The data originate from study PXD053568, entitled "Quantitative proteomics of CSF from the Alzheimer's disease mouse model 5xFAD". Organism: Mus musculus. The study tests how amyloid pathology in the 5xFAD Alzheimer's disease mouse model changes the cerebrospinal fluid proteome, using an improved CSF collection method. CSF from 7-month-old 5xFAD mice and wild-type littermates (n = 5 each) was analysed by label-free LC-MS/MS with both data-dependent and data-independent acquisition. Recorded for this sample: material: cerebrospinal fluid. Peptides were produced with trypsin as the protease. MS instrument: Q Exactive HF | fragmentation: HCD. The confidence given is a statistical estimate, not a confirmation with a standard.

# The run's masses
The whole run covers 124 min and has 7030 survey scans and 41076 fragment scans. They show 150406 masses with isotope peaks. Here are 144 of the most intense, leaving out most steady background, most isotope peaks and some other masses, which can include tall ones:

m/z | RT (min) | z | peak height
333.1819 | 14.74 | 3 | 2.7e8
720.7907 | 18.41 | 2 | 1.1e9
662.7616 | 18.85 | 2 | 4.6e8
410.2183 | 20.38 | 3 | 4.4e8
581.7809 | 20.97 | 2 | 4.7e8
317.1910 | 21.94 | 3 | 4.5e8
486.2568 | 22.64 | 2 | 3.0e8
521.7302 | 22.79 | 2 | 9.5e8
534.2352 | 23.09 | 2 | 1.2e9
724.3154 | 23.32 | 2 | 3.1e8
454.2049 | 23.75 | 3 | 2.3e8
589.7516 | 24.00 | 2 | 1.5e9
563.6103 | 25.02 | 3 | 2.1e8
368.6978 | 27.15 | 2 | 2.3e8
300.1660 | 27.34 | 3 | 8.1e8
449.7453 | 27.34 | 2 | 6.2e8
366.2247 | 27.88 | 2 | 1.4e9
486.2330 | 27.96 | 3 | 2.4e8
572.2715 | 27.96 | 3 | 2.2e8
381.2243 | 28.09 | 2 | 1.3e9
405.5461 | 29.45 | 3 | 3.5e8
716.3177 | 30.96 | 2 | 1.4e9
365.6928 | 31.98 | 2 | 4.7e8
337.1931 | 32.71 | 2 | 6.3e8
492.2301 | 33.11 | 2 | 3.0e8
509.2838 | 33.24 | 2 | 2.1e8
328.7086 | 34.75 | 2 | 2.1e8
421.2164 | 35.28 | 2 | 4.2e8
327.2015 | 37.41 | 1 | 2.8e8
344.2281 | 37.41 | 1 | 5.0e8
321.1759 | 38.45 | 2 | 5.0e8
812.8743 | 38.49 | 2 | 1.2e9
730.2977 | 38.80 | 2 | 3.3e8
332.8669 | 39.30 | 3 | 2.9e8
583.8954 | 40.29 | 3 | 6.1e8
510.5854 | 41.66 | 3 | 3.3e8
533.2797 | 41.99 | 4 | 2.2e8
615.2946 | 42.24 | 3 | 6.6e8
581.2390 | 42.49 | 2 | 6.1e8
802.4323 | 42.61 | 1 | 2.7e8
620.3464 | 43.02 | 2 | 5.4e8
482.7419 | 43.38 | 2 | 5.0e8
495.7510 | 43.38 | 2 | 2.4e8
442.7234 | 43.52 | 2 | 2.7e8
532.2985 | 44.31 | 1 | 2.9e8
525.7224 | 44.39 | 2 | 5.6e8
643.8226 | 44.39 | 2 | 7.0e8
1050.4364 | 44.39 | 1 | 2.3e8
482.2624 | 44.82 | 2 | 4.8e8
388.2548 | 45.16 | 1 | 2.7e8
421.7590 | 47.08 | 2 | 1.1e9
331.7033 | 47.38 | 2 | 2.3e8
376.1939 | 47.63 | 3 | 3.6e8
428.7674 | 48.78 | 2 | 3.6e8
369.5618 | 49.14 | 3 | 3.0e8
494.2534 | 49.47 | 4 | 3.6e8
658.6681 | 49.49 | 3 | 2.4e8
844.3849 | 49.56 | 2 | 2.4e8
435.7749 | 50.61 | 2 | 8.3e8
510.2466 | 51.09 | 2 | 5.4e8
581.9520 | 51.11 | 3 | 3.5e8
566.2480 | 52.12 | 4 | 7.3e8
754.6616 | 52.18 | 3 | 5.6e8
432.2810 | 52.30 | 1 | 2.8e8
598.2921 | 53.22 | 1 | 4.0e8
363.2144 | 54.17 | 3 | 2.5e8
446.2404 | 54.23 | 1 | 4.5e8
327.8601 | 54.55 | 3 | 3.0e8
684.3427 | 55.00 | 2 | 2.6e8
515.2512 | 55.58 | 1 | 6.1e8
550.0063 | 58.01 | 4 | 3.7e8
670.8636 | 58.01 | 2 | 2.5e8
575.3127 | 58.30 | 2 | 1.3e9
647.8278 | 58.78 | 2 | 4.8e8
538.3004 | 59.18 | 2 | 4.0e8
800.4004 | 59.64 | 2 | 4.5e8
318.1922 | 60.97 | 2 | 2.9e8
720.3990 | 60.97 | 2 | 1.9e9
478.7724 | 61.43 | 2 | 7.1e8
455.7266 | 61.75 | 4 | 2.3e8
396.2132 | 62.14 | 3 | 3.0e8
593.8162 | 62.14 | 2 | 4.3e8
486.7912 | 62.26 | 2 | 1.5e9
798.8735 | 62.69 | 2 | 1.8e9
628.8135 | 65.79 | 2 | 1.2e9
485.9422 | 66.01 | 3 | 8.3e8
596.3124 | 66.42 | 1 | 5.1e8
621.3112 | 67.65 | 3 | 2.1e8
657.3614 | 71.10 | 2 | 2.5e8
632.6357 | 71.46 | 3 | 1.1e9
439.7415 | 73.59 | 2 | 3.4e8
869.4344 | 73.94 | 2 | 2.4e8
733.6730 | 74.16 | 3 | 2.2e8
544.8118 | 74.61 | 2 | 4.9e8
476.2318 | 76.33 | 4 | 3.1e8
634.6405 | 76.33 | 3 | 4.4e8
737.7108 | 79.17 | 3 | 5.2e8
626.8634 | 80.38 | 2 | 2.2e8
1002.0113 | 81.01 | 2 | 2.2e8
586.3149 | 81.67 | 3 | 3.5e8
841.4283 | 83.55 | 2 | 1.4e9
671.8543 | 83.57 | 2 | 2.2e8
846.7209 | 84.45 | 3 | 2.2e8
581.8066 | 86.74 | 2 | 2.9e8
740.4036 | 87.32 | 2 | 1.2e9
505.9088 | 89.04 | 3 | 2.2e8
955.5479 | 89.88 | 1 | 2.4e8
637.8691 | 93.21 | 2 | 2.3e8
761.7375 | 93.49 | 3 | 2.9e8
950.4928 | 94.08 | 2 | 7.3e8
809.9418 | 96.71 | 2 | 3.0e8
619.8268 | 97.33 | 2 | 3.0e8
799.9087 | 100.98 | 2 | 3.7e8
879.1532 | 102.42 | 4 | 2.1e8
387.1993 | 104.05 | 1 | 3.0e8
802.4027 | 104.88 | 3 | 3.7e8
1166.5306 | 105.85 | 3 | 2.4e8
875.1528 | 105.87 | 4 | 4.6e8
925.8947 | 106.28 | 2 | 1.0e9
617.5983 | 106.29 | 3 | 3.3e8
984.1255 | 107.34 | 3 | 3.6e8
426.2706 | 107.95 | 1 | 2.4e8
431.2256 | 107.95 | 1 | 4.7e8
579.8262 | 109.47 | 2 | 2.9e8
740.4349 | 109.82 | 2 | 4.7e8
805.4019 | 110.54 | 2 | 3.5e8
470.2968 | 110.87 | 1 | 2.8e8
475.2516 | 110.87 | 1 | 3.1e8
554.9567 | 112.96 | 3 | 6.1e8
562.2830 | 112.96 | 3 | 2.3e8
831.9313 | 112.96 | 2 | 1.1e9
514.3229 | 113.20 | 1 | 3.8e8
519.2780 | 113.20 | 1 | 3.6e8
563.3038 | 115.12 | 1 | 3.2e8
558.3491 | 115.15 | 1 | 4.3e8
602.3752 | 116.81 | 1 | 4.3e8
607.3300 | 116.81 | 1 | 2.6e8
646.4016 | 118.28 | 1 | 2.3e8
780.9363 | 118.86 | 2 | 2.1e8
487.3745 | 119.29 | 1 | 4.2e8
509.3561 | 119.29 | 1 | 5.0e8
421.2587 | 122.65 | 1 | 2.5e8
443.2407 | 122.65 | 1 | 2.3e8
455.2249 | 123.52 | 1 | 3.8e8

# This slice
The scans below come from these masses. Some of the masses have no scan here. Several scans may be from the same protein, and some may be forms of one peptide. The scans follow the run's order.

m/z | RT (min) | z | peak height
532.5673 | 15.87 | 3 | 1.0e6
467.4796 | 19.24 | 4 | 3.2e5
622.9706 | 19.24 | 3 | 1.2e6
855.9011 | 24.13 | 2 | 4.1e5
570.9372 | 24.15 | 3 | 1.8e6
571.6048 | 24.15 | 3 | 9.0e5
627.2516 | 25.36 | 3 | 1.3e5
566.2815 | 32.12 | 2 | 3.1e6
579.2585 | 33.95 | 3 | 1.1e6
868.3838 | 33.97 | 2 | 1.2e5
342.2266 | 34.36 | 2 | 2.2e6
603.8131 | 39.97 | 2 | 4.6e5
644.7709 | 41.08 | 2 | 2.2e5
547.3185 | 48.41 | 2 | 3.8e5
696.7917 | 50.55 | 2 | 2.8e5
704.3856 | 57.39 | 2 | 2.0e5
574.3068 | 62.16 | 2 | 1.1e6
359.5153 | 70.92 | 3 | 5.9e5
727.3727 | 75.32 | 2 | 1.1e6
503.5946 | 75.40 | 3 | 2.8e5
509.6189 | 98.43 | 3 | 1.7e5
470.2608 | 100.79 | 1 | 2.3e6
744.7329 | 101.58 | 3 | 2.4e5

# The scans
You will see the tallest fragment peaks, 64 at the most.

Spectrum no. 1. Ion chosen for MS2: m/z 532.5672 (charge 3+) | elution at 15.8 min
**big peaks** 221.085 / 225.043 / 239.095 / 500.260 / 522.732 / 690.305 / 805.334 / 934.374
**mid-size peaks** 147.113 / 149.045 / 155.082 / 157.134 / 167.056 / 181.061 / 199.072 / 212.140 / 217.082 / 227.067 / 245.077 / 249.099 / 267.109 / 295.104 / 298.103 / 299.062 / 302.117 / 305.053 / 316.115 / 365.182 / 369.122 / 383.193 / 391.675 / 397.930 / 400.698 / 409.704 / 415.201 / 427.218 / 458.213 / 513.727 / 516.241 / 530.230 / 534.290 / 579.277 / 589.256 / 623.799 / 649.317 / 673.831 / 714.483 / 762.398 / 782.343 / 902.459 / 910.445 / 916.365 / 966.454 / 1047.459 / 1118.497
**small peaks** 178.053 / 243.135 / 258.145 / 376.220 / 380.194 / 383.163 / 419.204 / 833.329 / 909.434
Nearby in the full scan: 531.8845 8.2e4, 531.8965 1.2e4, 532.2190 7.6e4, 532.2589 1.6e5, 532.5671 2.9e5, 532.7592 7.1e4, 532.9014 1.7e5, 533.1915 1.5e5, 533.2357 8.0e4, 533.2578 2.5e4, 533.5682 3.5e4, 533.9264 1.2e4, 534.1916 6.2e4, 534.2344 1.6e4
Annotated peaks: none made
ID: unidentified

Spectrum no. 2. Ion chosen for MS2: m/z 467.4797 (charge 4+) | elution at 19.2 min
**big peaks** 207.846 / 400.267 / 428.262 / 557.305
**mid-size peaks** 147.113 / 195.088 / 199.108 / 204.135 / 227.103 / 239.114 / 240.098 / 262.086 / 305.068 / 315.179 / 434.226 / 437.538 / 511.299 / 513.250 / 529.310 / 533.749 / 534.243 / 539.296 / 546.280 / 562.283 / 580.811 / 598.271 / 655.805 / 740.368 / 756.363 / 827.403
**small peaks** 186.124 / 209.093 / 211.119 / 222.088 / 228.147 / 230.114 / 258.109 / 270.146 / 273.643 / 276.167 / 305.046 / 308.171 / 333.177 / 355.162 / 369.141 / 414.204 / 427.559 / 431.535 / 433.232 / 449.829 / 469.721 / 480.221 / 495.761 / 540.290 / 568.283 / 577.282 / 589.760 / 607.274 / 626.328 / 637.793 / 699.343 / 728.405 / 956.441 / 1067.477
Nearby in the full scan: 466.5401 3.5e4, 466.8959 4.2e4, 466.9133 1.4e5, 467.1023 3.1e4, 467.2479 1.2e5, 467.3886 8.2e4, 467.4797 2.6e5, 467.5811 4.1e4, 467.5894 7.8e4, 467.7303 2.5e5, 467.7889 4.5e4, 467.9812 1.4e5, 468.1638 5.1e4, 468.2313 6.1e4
Annotated peaks:
| m/z | ion |
|---|---|
| 147.113 | y1 |
| 204.135 | y2 |
| 333.177 | y3 |
| 434.226 | y4 |
| 562.283 | y5 |
| 699.343 | y6 |
| 756.363 | y7 |
| 827.403 | y8 |
| 414.204 | y8++ |
| 956.441 | y9 |
| 607.274 | y11++ |
| 655.805 | y12++ |
| 437.538 | y12+++ |
| 228.147 | b2 |
| 315.179 | b3 |
| 428.262 | b4 |
| 557.305 | b5 |
| 186.124 | y2-H2O |
| 469.721 | y9-H2O++ |
| 1067.477 | y10-NH3 |
| 533.749 | y10-H2O++ |
| 534.243 | y10-NH3++ |
| 598.271 | y11-H2O++ |
| 211.119 | b2-NH3 |
| 539.296 | b5-H2O |
| 400.267 | a4 |
| 529.310 | a5 |
| 195.088 | internal GH |
| 199.108 | internal EP-CO |
| 209.093 | internal EP-H2O |
| 227.103 | internal EP |
| 230.114 | internal QT |
| 240.098 | internal EQ-H2O |
| 258.109 | internal EQ |
| 355.162 | internal PEQ |
ID: RASLEPEQEAGHQTEGK 99%

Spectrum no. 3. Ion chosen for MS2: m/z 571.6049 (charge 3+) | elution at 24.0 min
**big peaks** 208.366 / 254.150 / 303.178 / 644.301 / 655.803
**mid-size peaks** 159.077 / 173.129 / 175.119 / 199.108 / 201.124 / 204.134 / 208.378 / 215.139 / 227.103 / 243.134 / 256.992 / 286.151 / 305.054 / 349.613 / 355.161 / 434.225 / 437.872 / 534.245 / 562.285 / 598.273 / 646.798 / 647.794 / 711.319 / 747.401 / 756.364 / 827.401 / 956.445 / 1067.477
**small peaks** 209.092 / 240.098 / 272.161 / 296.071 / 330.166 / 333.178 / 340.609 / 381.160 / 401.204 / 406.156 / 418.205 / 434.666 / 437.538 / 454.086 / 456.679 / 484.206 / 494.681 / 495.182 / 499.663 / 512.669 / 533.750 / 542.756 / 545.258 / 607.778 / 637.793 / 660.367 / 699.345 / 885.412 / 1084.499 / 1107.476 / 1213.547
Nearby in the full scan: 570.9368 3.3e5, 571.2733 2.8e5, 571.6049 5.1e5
Annotated peaks:
| m/z | ion |
|---|---|
| 204.134 | y2 |
| 333.178 | y3 |
| 434.225 | y4 |
| 562.285 | y5 |
| 699.345 | y6 |
| 756.364 | y7 |
| 827.401 | y8 |
| 956.445 | y9 |
| 1084.499 | y10 |
| 542.756 | y10++ |
| 1213.547 | y11 |
| 655.803 | y12++ |
| 159.077 | b2 |
| 272.161 | b3 |
| 401.204 | b4 |
| 545.258 | y5-NH3 |
| 1067.477 | y10-NH3 |
| 533.750 | y10-H2O++ |
| 534.245 | y10-NH3++ |
| 598.273 | y11-H2O++ |
| 646.798 | y12-H2O++ |
| 711.319 | y13-H2O++ |
| 254.150 | b3-H2O |
| 330.166 | internal SLE |
| 355.161 | internal PEQ |
| 484.206 | internal EPEQ |
ID: ASLEPEQEAGHQTEGK picked at isotope +2 99%

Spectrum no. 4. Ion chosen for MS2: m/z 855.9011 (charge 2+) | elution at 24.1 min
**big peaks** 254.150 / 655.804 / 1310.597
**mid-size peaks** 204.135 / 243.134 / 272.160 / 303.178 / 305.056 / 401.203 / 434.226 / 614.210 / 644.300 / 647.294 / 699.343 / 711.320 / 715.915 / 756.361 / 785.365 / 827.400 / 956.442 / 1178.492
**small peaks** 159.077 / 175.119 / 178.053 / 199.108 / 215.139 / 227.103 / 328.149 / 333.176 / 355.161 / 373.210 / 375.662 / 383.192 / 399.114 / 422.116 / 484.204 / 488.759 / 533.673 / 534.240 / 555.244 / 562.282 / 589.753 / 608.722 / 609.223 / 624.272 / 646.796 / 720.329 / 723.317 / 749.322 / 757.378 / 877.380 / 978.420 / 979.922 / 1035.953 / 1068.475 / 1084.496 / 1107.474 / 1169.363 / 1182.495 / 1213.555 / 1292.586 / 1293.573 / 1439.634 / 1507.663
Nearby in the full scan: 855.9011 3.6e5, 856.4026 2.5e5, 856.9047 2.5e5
Relative to scan 2, the neutral mass is about 156.10 Da lighter. Shared peaks include that scan's y3, y4, y5, y6, y7, y8, y9 and y12++. Shifted by that mass: that scan's b3 to 159.077 (b2 here), b4 to 272.160 (b3 here), b5 to 401.203 (b4 here).
Annotated peaks:
| m/z | ion |
|---|---|
| 204.135 | y2 |
| 333.176 | y3 |
| 434.226 | y4 |
| 562.282 | y5 |
| 699.343 | y6 |
| 756.361 | y7 |
| 827.400 | y8 |
| 956.442 | y9 |
| 1084.496 | y10 |
| 1213.555 | y11 |
| 1310.597 | y12 |
| 655.804 | y12++ |
| 1439.634 | y13 |
| 720.329 | y13++ |
| 159.077 | b2 |
| 272.160 | b3 |
| 401.203 | b4 |
| 1507.663 | b14 |
| 534.240 | y10-NH3++ |
| 1292.586 | y12-H2O |
| 1293.573 | y12-NH3 |
| 646.796 | y12-H2O++ |
| 647.294 | y12-NH3++ |
| 711.320 | y13-H2O++ |
| 254.150 | b3-H2O |
| 383.192 | b4-H2O |
| 373.210 | a4 |
| 199.108 | internal EP-CO |
| 215.139 | internal LE-CO |
| 227.103 | internal EP |
| 243.134 | internal LE |
| 355.161 | internal PEQ |
| 484.204 | internal EPEQ |
| 555.244 | internal PEQEA |
ID: ASLEPEQEAGHQTEGK 99%

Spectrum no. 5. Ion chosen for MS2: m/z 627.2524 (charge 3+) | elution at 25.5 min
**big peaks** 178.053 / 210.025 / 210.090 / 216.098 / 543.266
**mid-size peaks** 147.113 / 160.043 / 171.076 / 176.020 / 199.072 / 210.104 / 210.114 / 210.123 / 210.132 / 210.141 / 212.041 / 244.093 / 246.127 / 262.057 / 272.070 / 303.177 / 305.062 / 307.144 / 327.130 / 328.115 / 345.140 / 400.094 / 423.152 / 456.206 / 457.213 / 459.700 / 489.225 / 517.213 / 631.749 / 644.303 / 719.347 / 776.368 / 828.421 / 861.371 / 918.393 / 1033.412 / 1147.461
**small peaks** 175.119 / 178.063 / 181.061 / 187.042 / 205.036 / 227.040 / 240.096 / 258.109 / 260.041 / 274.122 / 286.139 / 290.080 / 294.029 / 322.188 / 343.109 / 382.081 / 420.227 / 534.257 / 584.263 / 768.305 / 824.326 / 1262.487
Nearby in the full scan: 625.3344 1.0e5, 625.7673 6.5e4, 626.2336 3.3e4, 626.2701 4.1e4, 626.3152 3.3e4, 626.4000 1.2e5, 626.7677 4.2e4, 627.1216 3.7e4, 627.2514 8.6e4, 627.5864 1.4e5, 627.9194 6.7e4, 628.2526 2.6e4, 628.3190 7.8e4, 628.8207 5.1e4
Annotated peaks:
| m/z | ion |
|---|---|
| 147.113 | y1 |
| 307.144 | y2 |
| 420.227 | y3 |
| 861.371 | y7 |
| 918.393 | y8 |
| 459.700 | y8++ |
| 1033.412 | y9 |
| 517.213 | y9++ |
| 1147.461 | y10 |
| 1262.487 | y11 |
| 631.749 | y11++ |
| 768.305 | y13++ |
| 216.098 | b2 |
| 345.140 | b3 |
| 199.072 | b2-NH3 |
| 327.130 | b3-H2O |
| 328.115 | b3-NH3 |
ID: TNEC[+57.0215]LDNN[+0.9840]GGC[+57.0215]SHIC[+57.0215]K 99%

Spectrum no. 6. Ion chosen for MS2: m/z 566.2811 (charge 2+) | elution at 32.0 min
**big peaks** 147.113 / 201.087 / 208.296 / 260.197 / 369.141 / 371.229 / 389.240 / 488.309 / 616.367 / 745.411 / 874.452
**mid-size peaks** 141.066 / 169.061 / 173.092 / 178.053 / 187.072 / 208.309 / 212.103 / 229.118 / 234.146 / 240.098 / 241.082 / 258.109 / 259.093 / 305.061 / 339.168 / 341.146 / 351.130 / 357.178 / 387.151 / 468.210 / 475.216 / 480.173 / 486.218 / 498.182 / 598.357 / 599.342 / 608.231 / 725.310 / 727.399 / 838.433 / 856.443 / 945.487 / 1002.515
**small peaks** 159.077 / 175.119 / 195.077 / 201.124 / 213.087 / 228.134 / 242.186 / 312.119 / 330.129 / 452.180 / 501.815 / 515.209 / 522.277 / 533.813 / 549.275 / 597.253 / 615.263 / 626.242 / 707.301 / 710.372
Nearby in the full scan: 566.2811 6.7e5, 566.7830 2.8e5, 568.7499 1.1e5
Annotated peaks:
| m/z | ion |
|---|---|
| 147.113 | y1 |
| 260.197 | y2 |
| 389.240 | y3 |
| 488.309 | y4 |
| 616.367 | y5 |
| 745.411 | y6 |
| 874.452 | y7 |
| 945.487 | y8 |
| 1002.515 | y9 |
| 187.072 | b2 |
| 258.109 | b3 |
| 387.151 | b4 |
| 242.186 | y2-H2O |
| 371.229 | y3-H2O |
| 598.357 | y5-H2O |
| 599.342 | y5-NH3 |
| 727.399 | y6-H2O |
| 856.443 | y7-H2O |
| 169.061 | b2-H2O |
| 240.098 | b3-H2O |
| 369.141 | b4-H2O |
| 498.182 | b5-H2O |
| 626.242 | b6-H2O |
| 725.310 | b7-H2O |
| 159.077 | a2 |
| 173.092 | internal AE-CO |
| 201.087 | internal AE |
| 201.124 | internal VE-CO |
| 228.134 | internal QV |
| 229.118 | internal VE |
| 241.082 | internal EE-H2O |
| 259.093 | internal EE |
| 312.119 | internal AEE-H2O |
| 330.129 | internal AEE |
| 339.168 | internal EQV-H2O |
| 357.178 | internal EQV |
| 486.218 | internal EEQV |
ID: EGAEEQVEIK 99%

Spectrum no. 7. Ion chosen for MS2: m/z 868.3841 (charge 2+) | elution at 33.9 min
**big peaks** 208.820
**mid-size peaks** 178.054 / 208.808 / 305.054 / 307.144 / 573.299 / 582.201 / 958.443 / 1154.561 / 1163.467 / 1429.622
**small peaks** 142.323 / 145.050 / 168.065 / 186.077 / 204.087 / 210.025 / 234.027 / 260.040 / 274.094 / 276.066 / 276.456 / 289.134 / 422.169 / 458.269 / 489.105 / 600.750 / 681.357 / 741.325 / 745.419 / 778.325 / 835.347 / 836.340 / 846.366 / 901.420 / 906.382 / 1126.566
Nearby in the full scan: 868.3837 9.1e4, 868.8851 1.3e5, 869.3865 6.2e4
Annotated peaks:
| m/z | ion |
|---|---|
| 307.144 | y2 |
| 422.169 | y3 |
| 582.201 | y4 |
| 778.325 | y6 |
| 835.347 | y7 |
| 906.382 | y8 |
| 1163.467 | y10 |
| 458.269 | b4 |
| 573.299 | b5 |
| 901.420 | b8 |
| 958.443 | b9 |
| 1154.561 | b11 |
| 1429.622 | b13 |
| 289.134 | y2-H2O |
| 1126.566 | a11 |
ID: TSIRDPC[+57.0215]AGPVC[+57.0215]DC[+57.0215]K 99%

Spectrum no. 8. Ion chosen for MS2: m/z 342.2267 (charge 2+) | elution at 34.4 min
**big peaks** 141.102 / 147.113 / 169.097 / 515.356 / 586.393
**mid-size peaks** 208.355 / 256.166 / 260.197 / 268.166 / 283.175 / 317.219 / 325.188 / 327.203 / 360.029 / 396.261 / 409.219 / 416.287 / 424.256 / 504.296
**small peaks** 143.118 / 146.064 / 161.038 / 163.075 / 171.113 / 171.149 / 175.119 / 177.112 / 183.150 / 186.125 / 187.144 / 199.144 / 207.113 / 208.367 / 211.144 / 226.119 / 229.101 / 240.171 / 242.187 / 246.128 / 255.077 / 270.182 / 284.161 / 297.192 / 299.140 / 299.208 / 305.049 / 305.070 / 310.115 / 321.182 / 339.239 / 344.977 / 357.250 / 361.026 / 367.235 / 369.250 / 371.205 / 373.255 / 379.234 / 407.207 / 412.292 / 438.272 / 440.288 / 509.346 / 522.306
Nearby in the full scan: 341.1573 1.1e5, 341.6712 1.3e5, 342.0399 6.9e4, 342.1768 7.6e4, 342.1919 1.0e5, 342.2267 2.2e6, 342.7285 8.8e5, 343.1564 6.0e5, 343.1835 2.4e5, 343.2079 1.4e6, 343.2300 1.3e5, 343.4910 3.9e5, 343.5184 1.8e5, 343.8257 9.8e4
Annotated peaks:
| m/z | ion |
|---|---|
| 147.113 | y1 |
| 260.197 | y2 |
| 317.219 | y3 |
| 416.287 | y4 |
| 515.356 | y5 |
| 586.393 | y6 |
| 169.097 | b2 |
| 268.166 | b3 |
| 367.235 | b4 |
| 424.256 | b5 |
| 242.187 | y2-H2O |
| 299.208 | y3-H2O |
| 141.102 | a2 |
| 240.171 | a3 |
| 339.239 | a4 |
| 396.261 | a5 |
| 143.118 | internal AV-CO |
| 171.113 | internal AV |
| 171.149 | internal VV-CO |
| 199.144 | internal VV |
| 256.166 | internal VVG |
| 270.182 | internal AVV |
| 327.203 | internal AVVG |
| 369.250 | internal VVGI |
ID: PAVVGIK 99%

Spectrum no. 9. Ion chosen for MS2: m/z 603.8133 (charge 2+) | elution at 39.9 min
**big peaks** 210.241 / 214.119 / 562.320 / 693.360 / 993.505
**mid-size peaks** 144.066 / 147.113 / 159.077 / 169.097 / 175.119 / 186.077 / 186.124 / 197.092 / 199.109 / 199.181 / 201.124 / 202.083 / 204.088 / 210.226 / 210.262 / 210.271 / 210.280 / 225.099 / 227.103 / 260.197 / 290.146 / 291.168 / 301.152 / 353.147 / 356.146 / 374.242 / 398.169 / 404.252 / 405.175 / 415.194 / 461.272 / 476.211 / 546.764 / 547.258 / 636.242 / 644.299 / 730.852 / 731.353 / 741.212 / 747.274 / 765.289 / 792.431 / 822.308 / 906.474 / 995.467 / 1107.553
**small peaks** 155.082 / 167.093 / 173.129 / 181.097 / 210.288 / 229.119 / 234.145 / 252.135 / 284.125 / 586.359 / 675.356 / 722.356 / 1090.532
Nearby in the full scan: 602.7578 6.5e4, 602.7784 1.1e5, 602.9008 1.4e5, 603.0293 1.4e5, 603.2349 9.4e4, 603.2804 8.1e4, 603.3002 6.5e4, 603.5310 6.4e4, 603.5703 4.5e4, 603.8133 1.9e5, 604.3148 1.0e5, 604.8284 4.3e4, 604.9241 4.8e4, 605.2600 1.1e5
Annotated peaks:
| m/z | ion |
|---|---|
| 147.113 | y1 |
| 260.197 | y2 |
| 374.242 | y3 |
| 461.272 | y4 |
| 562.320 | y5 |
| 693.360 | y6 |
| 792.431 | y7 |
| 906.474 | y8 |
| 993.505 | y9 |
| 1107.553 | y10 |
| 214.119 | b2 |
| 301.152 | b3 |
| 415.194 | b4 |
| 675.356 | y6-H2O |
| 1090.532 | y10-NH3 |
| 197.092 | b2-NH3 |
| 284.125 | b3-NH3 |
| 398.169 | b4-NH3 |
| 186.124 | a2 |
ID: VNSNVMTSNLK 99%

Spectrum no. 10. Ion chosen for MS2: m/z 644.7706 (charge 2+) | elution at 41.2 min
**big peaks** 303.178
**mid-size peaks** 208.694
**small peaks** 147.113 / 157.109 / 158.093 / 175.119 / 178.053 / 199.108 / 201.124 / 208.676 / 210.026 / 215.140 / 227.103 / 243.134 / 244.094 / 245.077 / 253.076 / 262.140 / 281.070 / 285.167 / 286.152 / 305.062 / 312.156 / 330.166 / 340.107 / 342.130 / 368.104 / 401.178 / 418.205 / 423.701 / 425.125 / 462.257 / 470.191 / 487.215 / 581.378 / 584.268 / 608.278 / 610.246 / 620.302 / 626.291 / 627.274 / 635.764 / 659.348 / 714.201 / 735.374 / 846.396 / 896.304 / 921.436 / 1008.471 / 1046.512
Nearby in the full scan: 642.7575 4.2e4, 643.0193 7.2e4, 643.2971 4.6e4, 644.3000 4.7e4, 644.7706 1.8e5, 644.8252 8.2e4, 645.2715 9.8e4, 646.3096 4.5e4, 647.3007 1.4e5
Annotated peaks:
| m/z | ion |
|---|---|
| 147.113 | y1 |
| 262.140 | y2 |
| 462.257 | y4 |
| 735.374 | y6 |
| 921.436 | y8 |
| 1008.471 | y9 |
| 281.070 | b2 |
| 368.104 | b3 |
| 425.125 | b4 |
| 714.201 | b6 |
| 846.396 | y7-H2O |
| 423.701 | y7-H2O++ |
| 896.304 | b8-H2O |
| 253.076 | a2 |
| 340.107 | a3 |
| 635.764 | precursor-H2O++ |
ID: C[+39.9949]HSGEC[+57.0215]ISLDK 75%

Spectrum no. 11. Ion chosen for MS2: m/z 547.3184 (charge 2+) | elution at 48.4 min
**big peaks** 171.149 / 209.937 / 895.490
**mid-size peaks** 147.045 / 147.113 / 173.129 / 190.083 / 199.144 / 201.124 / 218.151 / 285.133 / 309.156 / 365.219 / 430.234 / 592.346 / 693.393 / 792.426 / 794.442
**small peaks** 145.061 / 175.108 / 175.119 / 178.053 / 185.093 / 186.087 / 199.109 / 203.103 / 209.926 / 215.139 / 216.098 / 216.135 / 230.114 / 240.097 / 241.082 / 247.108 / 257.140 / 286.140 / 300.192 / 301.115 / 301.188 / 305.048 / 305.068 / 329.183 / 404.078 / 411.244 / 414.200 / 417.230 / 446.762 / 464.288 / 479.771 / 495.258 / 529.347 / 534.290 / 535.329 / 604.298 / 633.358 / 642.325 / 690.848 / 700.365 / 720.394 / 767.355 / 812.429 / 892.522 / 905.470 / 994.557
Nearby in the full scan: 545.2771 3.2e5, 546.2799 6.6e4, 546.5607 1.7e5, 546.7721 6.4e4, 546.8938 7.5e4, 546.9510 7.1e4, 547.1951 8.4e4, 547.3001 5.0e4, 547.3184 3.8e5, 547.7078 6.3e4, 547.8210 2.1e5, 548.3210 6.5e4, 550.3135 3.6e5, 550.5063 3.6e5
Annotated peaks:
| m/z | ion |
|---|---|
| 147.113 | y1 |
| 218.151 | y2 |
| 365.219 | y3 |
| 464.288 | y4 |
| 535.329 | y5 |
| 592.346 | y6 |
| 693.393 | y7 |
| 794.442 | y8 |
| 895.490 | y9 |
| 994.557 | y10 |
| 199.144 | b2 |
| 300.192 | b3 |
| 201.124 | y2-NH3 |
| 171.149 | a2 |
| 175.108 | internal TT-CO |
| 185.093 | internal TT-H2O |
| 203.103 | internal TT |
| 230.114 | internal TGA |
| 329.183 | internal TGAV |
ID: VVTTTGAVFAK 99%

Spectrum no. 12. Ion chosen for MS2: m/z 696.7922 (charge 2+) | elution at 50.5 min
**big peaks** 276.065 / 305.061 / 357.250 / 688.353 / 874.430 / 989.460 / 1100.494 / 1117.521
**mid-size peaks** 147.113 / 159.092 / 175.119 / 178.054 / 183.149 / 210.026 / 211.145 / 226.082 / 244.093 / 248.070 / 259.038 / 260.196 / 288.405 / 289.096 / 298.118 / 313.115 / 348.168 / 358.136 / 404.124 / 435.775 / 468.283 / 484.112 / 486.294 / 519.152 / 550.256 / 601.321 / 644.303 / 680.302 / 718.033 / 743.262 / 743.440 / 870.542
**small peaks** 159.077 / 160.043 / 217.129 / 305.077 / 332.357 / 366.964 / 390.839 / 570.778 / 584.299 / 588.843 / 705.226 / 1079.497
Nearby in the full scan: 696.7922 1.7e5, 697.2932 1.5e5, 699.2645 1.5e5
Annotated peaks:
| m/z | ion |
|---|---|
| 147.113 | y1 |
| 260.196 | y2 |
| 357.250 | y3 |
| 486.294 | y4 |
| 601.321 | y5 |
| 688.353 | y6 |
| 874.430 | y7 |
| 989.460 | y8 |
| 1117.521 | y9 |
| 276.065 | b2 |
| 404.124 | b3 |
| 519.152 | b4 |
| 705.226 | b5 |
| 468.283 | y4-H2O |
| 584.299 | y5-NH3 |
| 1100.494 | y9-NH3 |
| 550.256 | y9-H2O++ |
| 248.070 | a2 |
| 183.149 | internal PI-CO |
| 211.145 | internal PI |
| 244.093 | internal QD |
| 289.096 | internal C[+57.0215]Q |
| 159.092 | W immonium |
ID: DC[+57.0215]QDWSDEPIK 99%

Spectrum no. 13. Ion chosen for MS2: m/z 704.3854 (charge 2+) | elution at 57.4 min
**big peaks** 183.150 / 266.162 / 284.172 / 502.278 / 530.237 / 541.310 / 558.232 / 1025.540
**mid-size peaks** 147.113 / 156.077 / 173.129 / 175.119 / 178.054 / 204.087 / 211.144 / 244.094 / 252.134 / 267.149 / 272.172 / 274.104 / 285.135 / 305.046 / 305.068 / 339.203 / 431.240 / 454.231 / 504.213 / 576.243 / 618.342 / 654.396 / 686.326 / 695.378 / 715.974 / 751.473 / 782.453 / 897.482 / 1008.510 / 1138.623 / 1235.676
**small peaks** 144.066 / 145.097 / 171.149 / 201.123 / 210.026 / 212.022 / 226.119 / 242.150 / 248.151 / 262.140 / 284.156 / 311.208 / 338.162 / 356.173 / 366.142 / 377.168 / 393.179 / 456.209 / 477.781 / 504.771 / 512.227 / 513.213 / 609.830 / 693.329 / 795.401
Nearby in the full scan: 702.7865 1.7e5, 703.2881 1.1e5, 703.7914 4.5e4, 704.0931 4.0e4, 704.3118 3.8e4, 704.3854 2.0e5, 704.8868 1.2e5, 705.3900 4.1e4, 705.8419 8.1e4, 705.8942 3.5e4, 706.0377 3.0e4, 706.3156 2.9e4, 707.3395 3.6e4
Annotated peaks:
| m/z | ion |
|---|---|
| 175.119 | y1 |
| 272.172 | y2 |
| 541.310 | y5 |
| 654.396 | y6 |
| 782.453 | y7 |
| 897.482 | y8 |
| 1025.540 | y9 |
| 1138.623 | y10 |
| 1235.676 | y11 |
| 618.342 | y11++ |
| 1008.510 | y9-NH3 |
| 609.830 | y11-NH3++ |
| 252.134 | b3-H2O |
| 145.097 | a2 |
| 242.150 | a3 |
| 695.378 | precursor-H2O++ |
| 339.203 | internal PIQ |
| 454.231 | internal PIQD |
ID: ATPIQDQLPATPR 99%

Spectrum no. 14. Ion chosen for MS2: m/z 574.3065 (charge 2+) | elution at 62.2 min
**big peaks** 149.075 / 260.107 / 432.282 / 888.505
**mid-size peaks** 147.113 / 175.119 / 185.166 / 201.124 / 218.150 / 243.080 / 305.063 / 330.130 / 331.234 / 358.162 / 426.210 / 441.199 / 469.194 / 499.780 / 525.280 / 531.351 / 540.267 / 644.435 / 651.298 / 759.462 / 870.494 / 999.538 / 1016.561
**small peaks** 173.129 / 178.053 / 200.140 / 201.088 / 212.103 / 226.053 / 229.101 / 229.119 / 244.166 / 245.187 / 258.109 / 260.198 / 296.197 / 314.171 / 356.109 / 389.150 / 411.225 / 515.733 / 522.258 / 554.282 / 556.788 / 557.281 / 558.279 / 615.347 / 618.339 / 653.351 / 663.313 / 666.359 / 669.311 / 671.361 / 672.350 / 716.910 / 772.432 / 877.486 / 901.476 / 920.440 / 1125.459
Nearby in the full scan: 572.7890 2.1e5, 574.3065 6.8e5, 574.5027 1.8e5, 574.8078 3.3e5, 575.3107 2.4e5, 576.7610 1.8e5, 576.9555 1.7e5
Annotated peaks:
| m/z | ion |
|---|---|
| 147.113 | y1 |
| 218.150 | y2 |
| 331.234 | y3 |
| 432.282 | y4 |
| 531.351 | y5 |
| 644.435 | y6 |
| 759.462 | y7 |
| 888.505 | y8 |
| 1016.561 | y9 |
| 260.107 | b2 |
| 389.150 | b3 |
| 200.140 | y2-H2O |
| 201.124 | y2-NH3 |
| 870.494 | y8-H2O |
| 999.538 | y9-NH3 |
| 499.780 | y9-H2O++ |
| 243.080 | b2-NH3 |
| 229.119 | internal DL |
| 258.109 | internal QE |
| 358.162 | internal EDL |
ID: MQEDLVTLAK 99%

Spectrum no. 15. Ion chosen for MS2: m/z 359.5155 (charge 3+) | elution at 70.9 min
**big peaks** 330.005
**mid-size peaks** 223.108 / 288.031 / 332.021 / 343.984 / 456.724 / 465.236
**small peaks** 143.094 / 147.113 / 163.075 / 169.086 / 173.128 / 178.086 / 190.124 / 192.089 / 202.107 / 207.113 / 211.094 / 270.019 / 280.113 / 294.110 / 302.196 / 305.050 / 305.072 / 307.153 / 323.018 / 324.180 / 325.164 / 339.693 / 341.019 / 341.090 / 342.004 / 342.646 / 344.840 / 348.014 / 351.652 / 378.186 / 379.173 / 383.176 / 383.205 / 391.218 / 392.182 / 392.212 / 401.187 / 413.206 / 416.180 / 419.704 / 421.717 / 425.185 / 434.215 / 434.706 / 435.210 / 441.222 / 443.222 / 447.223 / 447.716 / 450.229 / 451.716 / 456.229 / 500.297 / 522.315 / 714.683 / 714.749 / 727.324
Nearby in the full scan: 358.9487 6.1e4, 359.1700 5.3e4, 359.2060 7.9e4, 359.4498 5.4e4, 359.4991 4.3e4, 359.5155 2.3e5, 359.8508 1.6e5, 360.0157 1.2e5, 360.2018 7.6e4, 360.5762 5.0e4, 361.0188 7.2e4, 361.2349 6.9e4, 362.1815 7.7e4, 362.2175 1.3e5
Annotated peaks: none made
ID: no confident match

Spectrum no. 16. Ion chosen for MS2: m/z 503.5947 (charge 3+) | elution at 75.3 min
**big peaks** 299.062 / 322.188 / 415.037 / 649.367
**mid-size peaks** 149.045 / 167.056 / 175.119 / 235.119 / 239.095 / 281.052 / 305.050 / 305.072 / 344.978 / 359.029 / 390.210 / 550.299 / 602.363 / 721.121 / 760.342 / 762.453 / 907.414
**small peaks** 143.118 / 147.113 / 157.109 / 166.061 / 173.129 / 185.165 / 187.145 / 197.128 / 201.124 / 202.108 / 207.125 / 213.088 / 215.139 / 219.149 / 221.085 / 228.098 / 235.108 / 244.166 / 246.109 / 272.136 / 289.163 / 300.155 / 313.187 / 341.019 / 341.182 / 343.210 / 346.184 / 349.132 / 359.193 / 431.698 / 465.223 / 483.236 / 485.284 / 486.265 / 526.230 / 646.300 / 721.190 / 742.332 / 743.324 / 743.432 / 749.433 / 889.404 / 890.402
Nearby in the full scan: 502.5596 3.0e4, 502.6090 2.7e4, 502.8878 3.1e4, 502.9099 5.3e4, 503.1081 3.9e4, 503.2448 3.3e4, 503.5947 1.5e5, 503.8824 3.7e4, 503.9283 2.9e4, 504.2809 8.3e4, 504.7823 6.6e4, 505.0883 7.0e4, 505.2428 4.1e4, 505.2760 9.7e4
Annotated peaks:
| m/z | ion |
|---|---|
| 175.119 | y1 |
| 289.163 | y2 |
| 390.210 | y3 |
| 602.363 | y5 |
| 749.433 | y6 |
| 235.119 | b2 |
| 483.236 | b4 |
| 646.300 | b5 |
| 760.342 | b6 |
| 907.414 | b7 |
| 157.109 | y1-H2O |
| 272.136 | y2-NH3 |
| 485.284 | y4-H2O |
| 486.265 | y4-NH3 |
| 465.223 | b4-H2O |
| 742.332 | b6-H2O |
| 889.404 | b7-H2O |
| 207.125 | a2 |
| 526.230 | internal TFYN |
| 890.402 | b7-H2O isotope |
ID: PHTFYNFVLTNR 99%

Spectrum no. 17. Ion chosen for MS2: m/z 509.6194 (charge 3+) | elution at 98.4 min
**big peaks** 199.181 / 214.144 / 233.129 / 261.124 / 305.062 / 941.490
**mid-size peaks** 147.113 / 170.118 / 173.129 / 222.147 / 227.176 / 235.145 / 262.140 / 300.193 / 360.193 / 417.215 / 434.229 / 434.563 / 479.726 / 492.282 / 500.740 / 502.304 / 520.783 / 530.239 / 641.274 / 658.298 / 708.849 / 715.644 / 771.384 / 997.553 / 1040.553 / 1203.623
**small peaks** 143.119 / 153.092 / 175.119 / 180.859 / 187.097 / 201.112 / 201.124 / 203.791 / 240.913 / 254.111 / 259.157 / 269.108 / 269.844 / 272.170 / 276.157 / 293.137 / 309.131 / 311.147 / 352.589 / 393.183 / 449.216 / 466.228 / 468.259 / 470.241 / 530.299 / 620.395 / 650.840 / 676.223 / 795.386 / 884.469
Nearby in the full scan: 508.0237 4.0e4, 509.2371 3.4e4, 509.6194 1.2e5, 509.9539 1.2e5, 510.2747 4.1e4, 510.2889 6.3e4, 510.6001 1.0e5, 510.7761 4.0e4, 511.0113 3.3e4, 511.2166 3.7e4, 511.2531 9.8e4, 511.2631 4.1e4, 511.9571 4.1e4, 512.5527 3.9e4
Annotated peaks:
| m/z | ion |
|---|---|
| 147.113 | y1 |
| 262.140 | y2 |
| 393.183 | y3 |
| 530.239 | y4 |
| 658.298 | y5 |
| 771.384 | y6 |
| 884.469 | y7 |
| 941.490 | y8 |
| 1040.553 | y9 |
| 520.783 | y9++ |
| 1203.623 | y10 |
| 650.840 | y11++ |
| 227.176 | b2 |
| 641.274 | y5-NH3 |
| 434.229 | y7-NH3++ |
| 199.181 | a2 |
| 360.193 | internal PYV |
| 417.215 | internal PYVG |
| 530.299 | internal PYVGL |
ID: LLPYVGLLQHMDK 99%

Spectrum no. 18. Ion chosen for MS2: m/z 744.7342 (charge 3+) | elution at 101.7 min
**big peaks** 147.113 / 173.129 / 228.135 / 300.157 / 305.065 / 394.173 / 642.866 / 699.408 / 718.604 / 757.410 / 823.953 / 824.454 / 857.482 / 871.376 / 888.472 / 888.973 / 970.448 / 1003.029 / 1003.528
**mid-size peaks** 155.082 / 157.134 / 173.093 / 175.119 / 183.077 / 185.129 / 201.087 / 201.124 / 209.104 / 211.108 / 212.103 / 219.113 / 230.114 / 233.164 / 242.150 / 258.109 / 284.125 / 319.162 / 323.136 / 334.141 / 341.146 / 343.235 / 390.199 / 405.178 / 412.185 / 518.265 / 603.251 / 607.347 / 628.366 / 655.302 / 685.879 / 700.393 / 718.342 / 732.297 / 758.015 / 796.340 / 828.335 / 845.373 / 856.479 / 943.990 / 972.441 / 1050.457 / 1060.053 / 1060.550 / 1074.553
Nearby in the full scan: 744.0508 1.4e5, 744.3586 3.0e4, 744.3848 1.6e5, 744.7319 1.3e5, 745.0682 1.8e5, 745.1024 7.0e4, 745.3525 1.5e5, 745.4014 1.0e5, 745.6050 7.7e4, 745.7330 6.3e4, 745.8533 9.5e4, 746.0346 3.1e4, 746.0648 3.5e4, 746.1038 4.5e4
Annotated peaks:
| m/z | ion |
|---|---|
| 147.113 | y1 |
| 319.162 | y3 |
| 390.199 | y4 |
| 628.366 | y12++ |
| 685.879 | y13++ |
| 823.953 | y15++ |
| 888.472 | y16++ |
| 1003.029 | y18++ |
| 1060.053 | y19++ |
| 228.135 | b2 |
| 943.990 | y17-NH3++ |
| 211.108 | b2-NH3 |
| 824.454 | y15++ isotope |
| 888.973 | y16++ isotope |
| 1003.528 | y18++ isotope |
| 1060.550 | y19++ isotope |
ID: INTQEYLDVLGRPMVLAGDK 90%

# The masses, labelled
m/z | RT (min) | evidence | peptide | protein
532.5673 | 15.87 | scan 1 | unassigned | -
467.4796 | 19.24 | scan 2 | RASLEPEQEAGHQTEGK | Cgref1
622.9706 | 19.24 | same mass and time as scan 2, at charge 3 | RASLEPEQEAGHQTEGK | Cgref1
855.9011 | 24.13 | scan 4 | ASLEPEQEAGHQTEGK | Cgref1
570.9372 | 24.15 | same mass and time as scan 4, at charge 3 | ASLEPEQEAGHQTEGK | Cgref1
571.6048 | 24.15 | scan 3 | ASLEPEQEAGHQTEGK picked at isotope +2 | Cgref1
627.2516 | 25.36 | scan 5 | TNEC[+57.0215]LDNN[+0.9840]GGC[+57.0215]SHIC[+57.0215]K | Ldlr
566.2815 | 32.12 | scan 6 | EGAEEQVEIK | Cgref1
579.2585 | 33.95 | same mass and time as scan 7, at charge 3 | TSIRDPC[+57.0215]AGPVC[+57.0215]DC[+57.0215]K | Cacna2d1
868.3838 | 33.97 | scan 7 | TSIRDPC[+57.0215]AGPVC[+57.0215]DC[+57.0215]K | Cacna2d1
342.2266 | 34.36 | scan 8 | PAVVGIK | Cacna2d1
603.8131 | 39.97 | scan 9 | VNSNVMTSNLK | Lrrn1
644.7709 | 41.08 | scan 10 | C[+39.9949]HSGEC[+57.0215]ISLDK (uncertain) | Ldlr, if the peptide is right
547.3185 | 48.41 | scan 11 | VVTTTGAVFAK | a variant or close relative of Ptprf
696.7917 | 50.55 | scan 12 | DC[+57.0215]QDWSDEPIK | Ldlr
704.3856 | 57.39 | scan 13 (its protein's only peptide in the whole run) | ATPIQDQLPATPR | Sema3f (rests on one peptide)
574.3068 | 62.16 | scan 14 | MQEDLVTLAK | Cacna2d1
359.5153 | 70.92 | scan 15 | unassigned | -
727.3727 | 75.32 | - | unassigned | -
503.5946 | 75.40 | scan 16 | PHTFYNFVLTNR | Ptprs
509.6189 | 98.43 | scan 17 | LLPYVGLLQHMDK | Slitrk5
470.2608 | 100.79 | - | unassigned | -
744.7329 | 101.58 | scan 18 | INTQEYLDVLGRPMVLAGDK | Cacna2d1

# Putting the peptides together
- Scans 2, 3, 4 and 6: 3 peptides of Cell growth regulator with EF hand domain protein 1 (Cgref1, Q8R1U2). These scans cover residues 196-212 and 237-246 of its 281 residues.
- Scans 5 and 12: 2 peptides of Low-density lipoprotein receptor (Ldlr, P35951). These scans cover residues 302-312 and 316-331 of its 862 residues. Scan 10 may belong here too.
- Scans 7, 8, 14 and 18: 4 peptides of Voltage-dependent calcium channel subunit alpha-2/delta-1 (Cacna2d1, O08532). These scans cover residues 40-49, 421-440, 809-815 and 828-842 of its 1103 residues.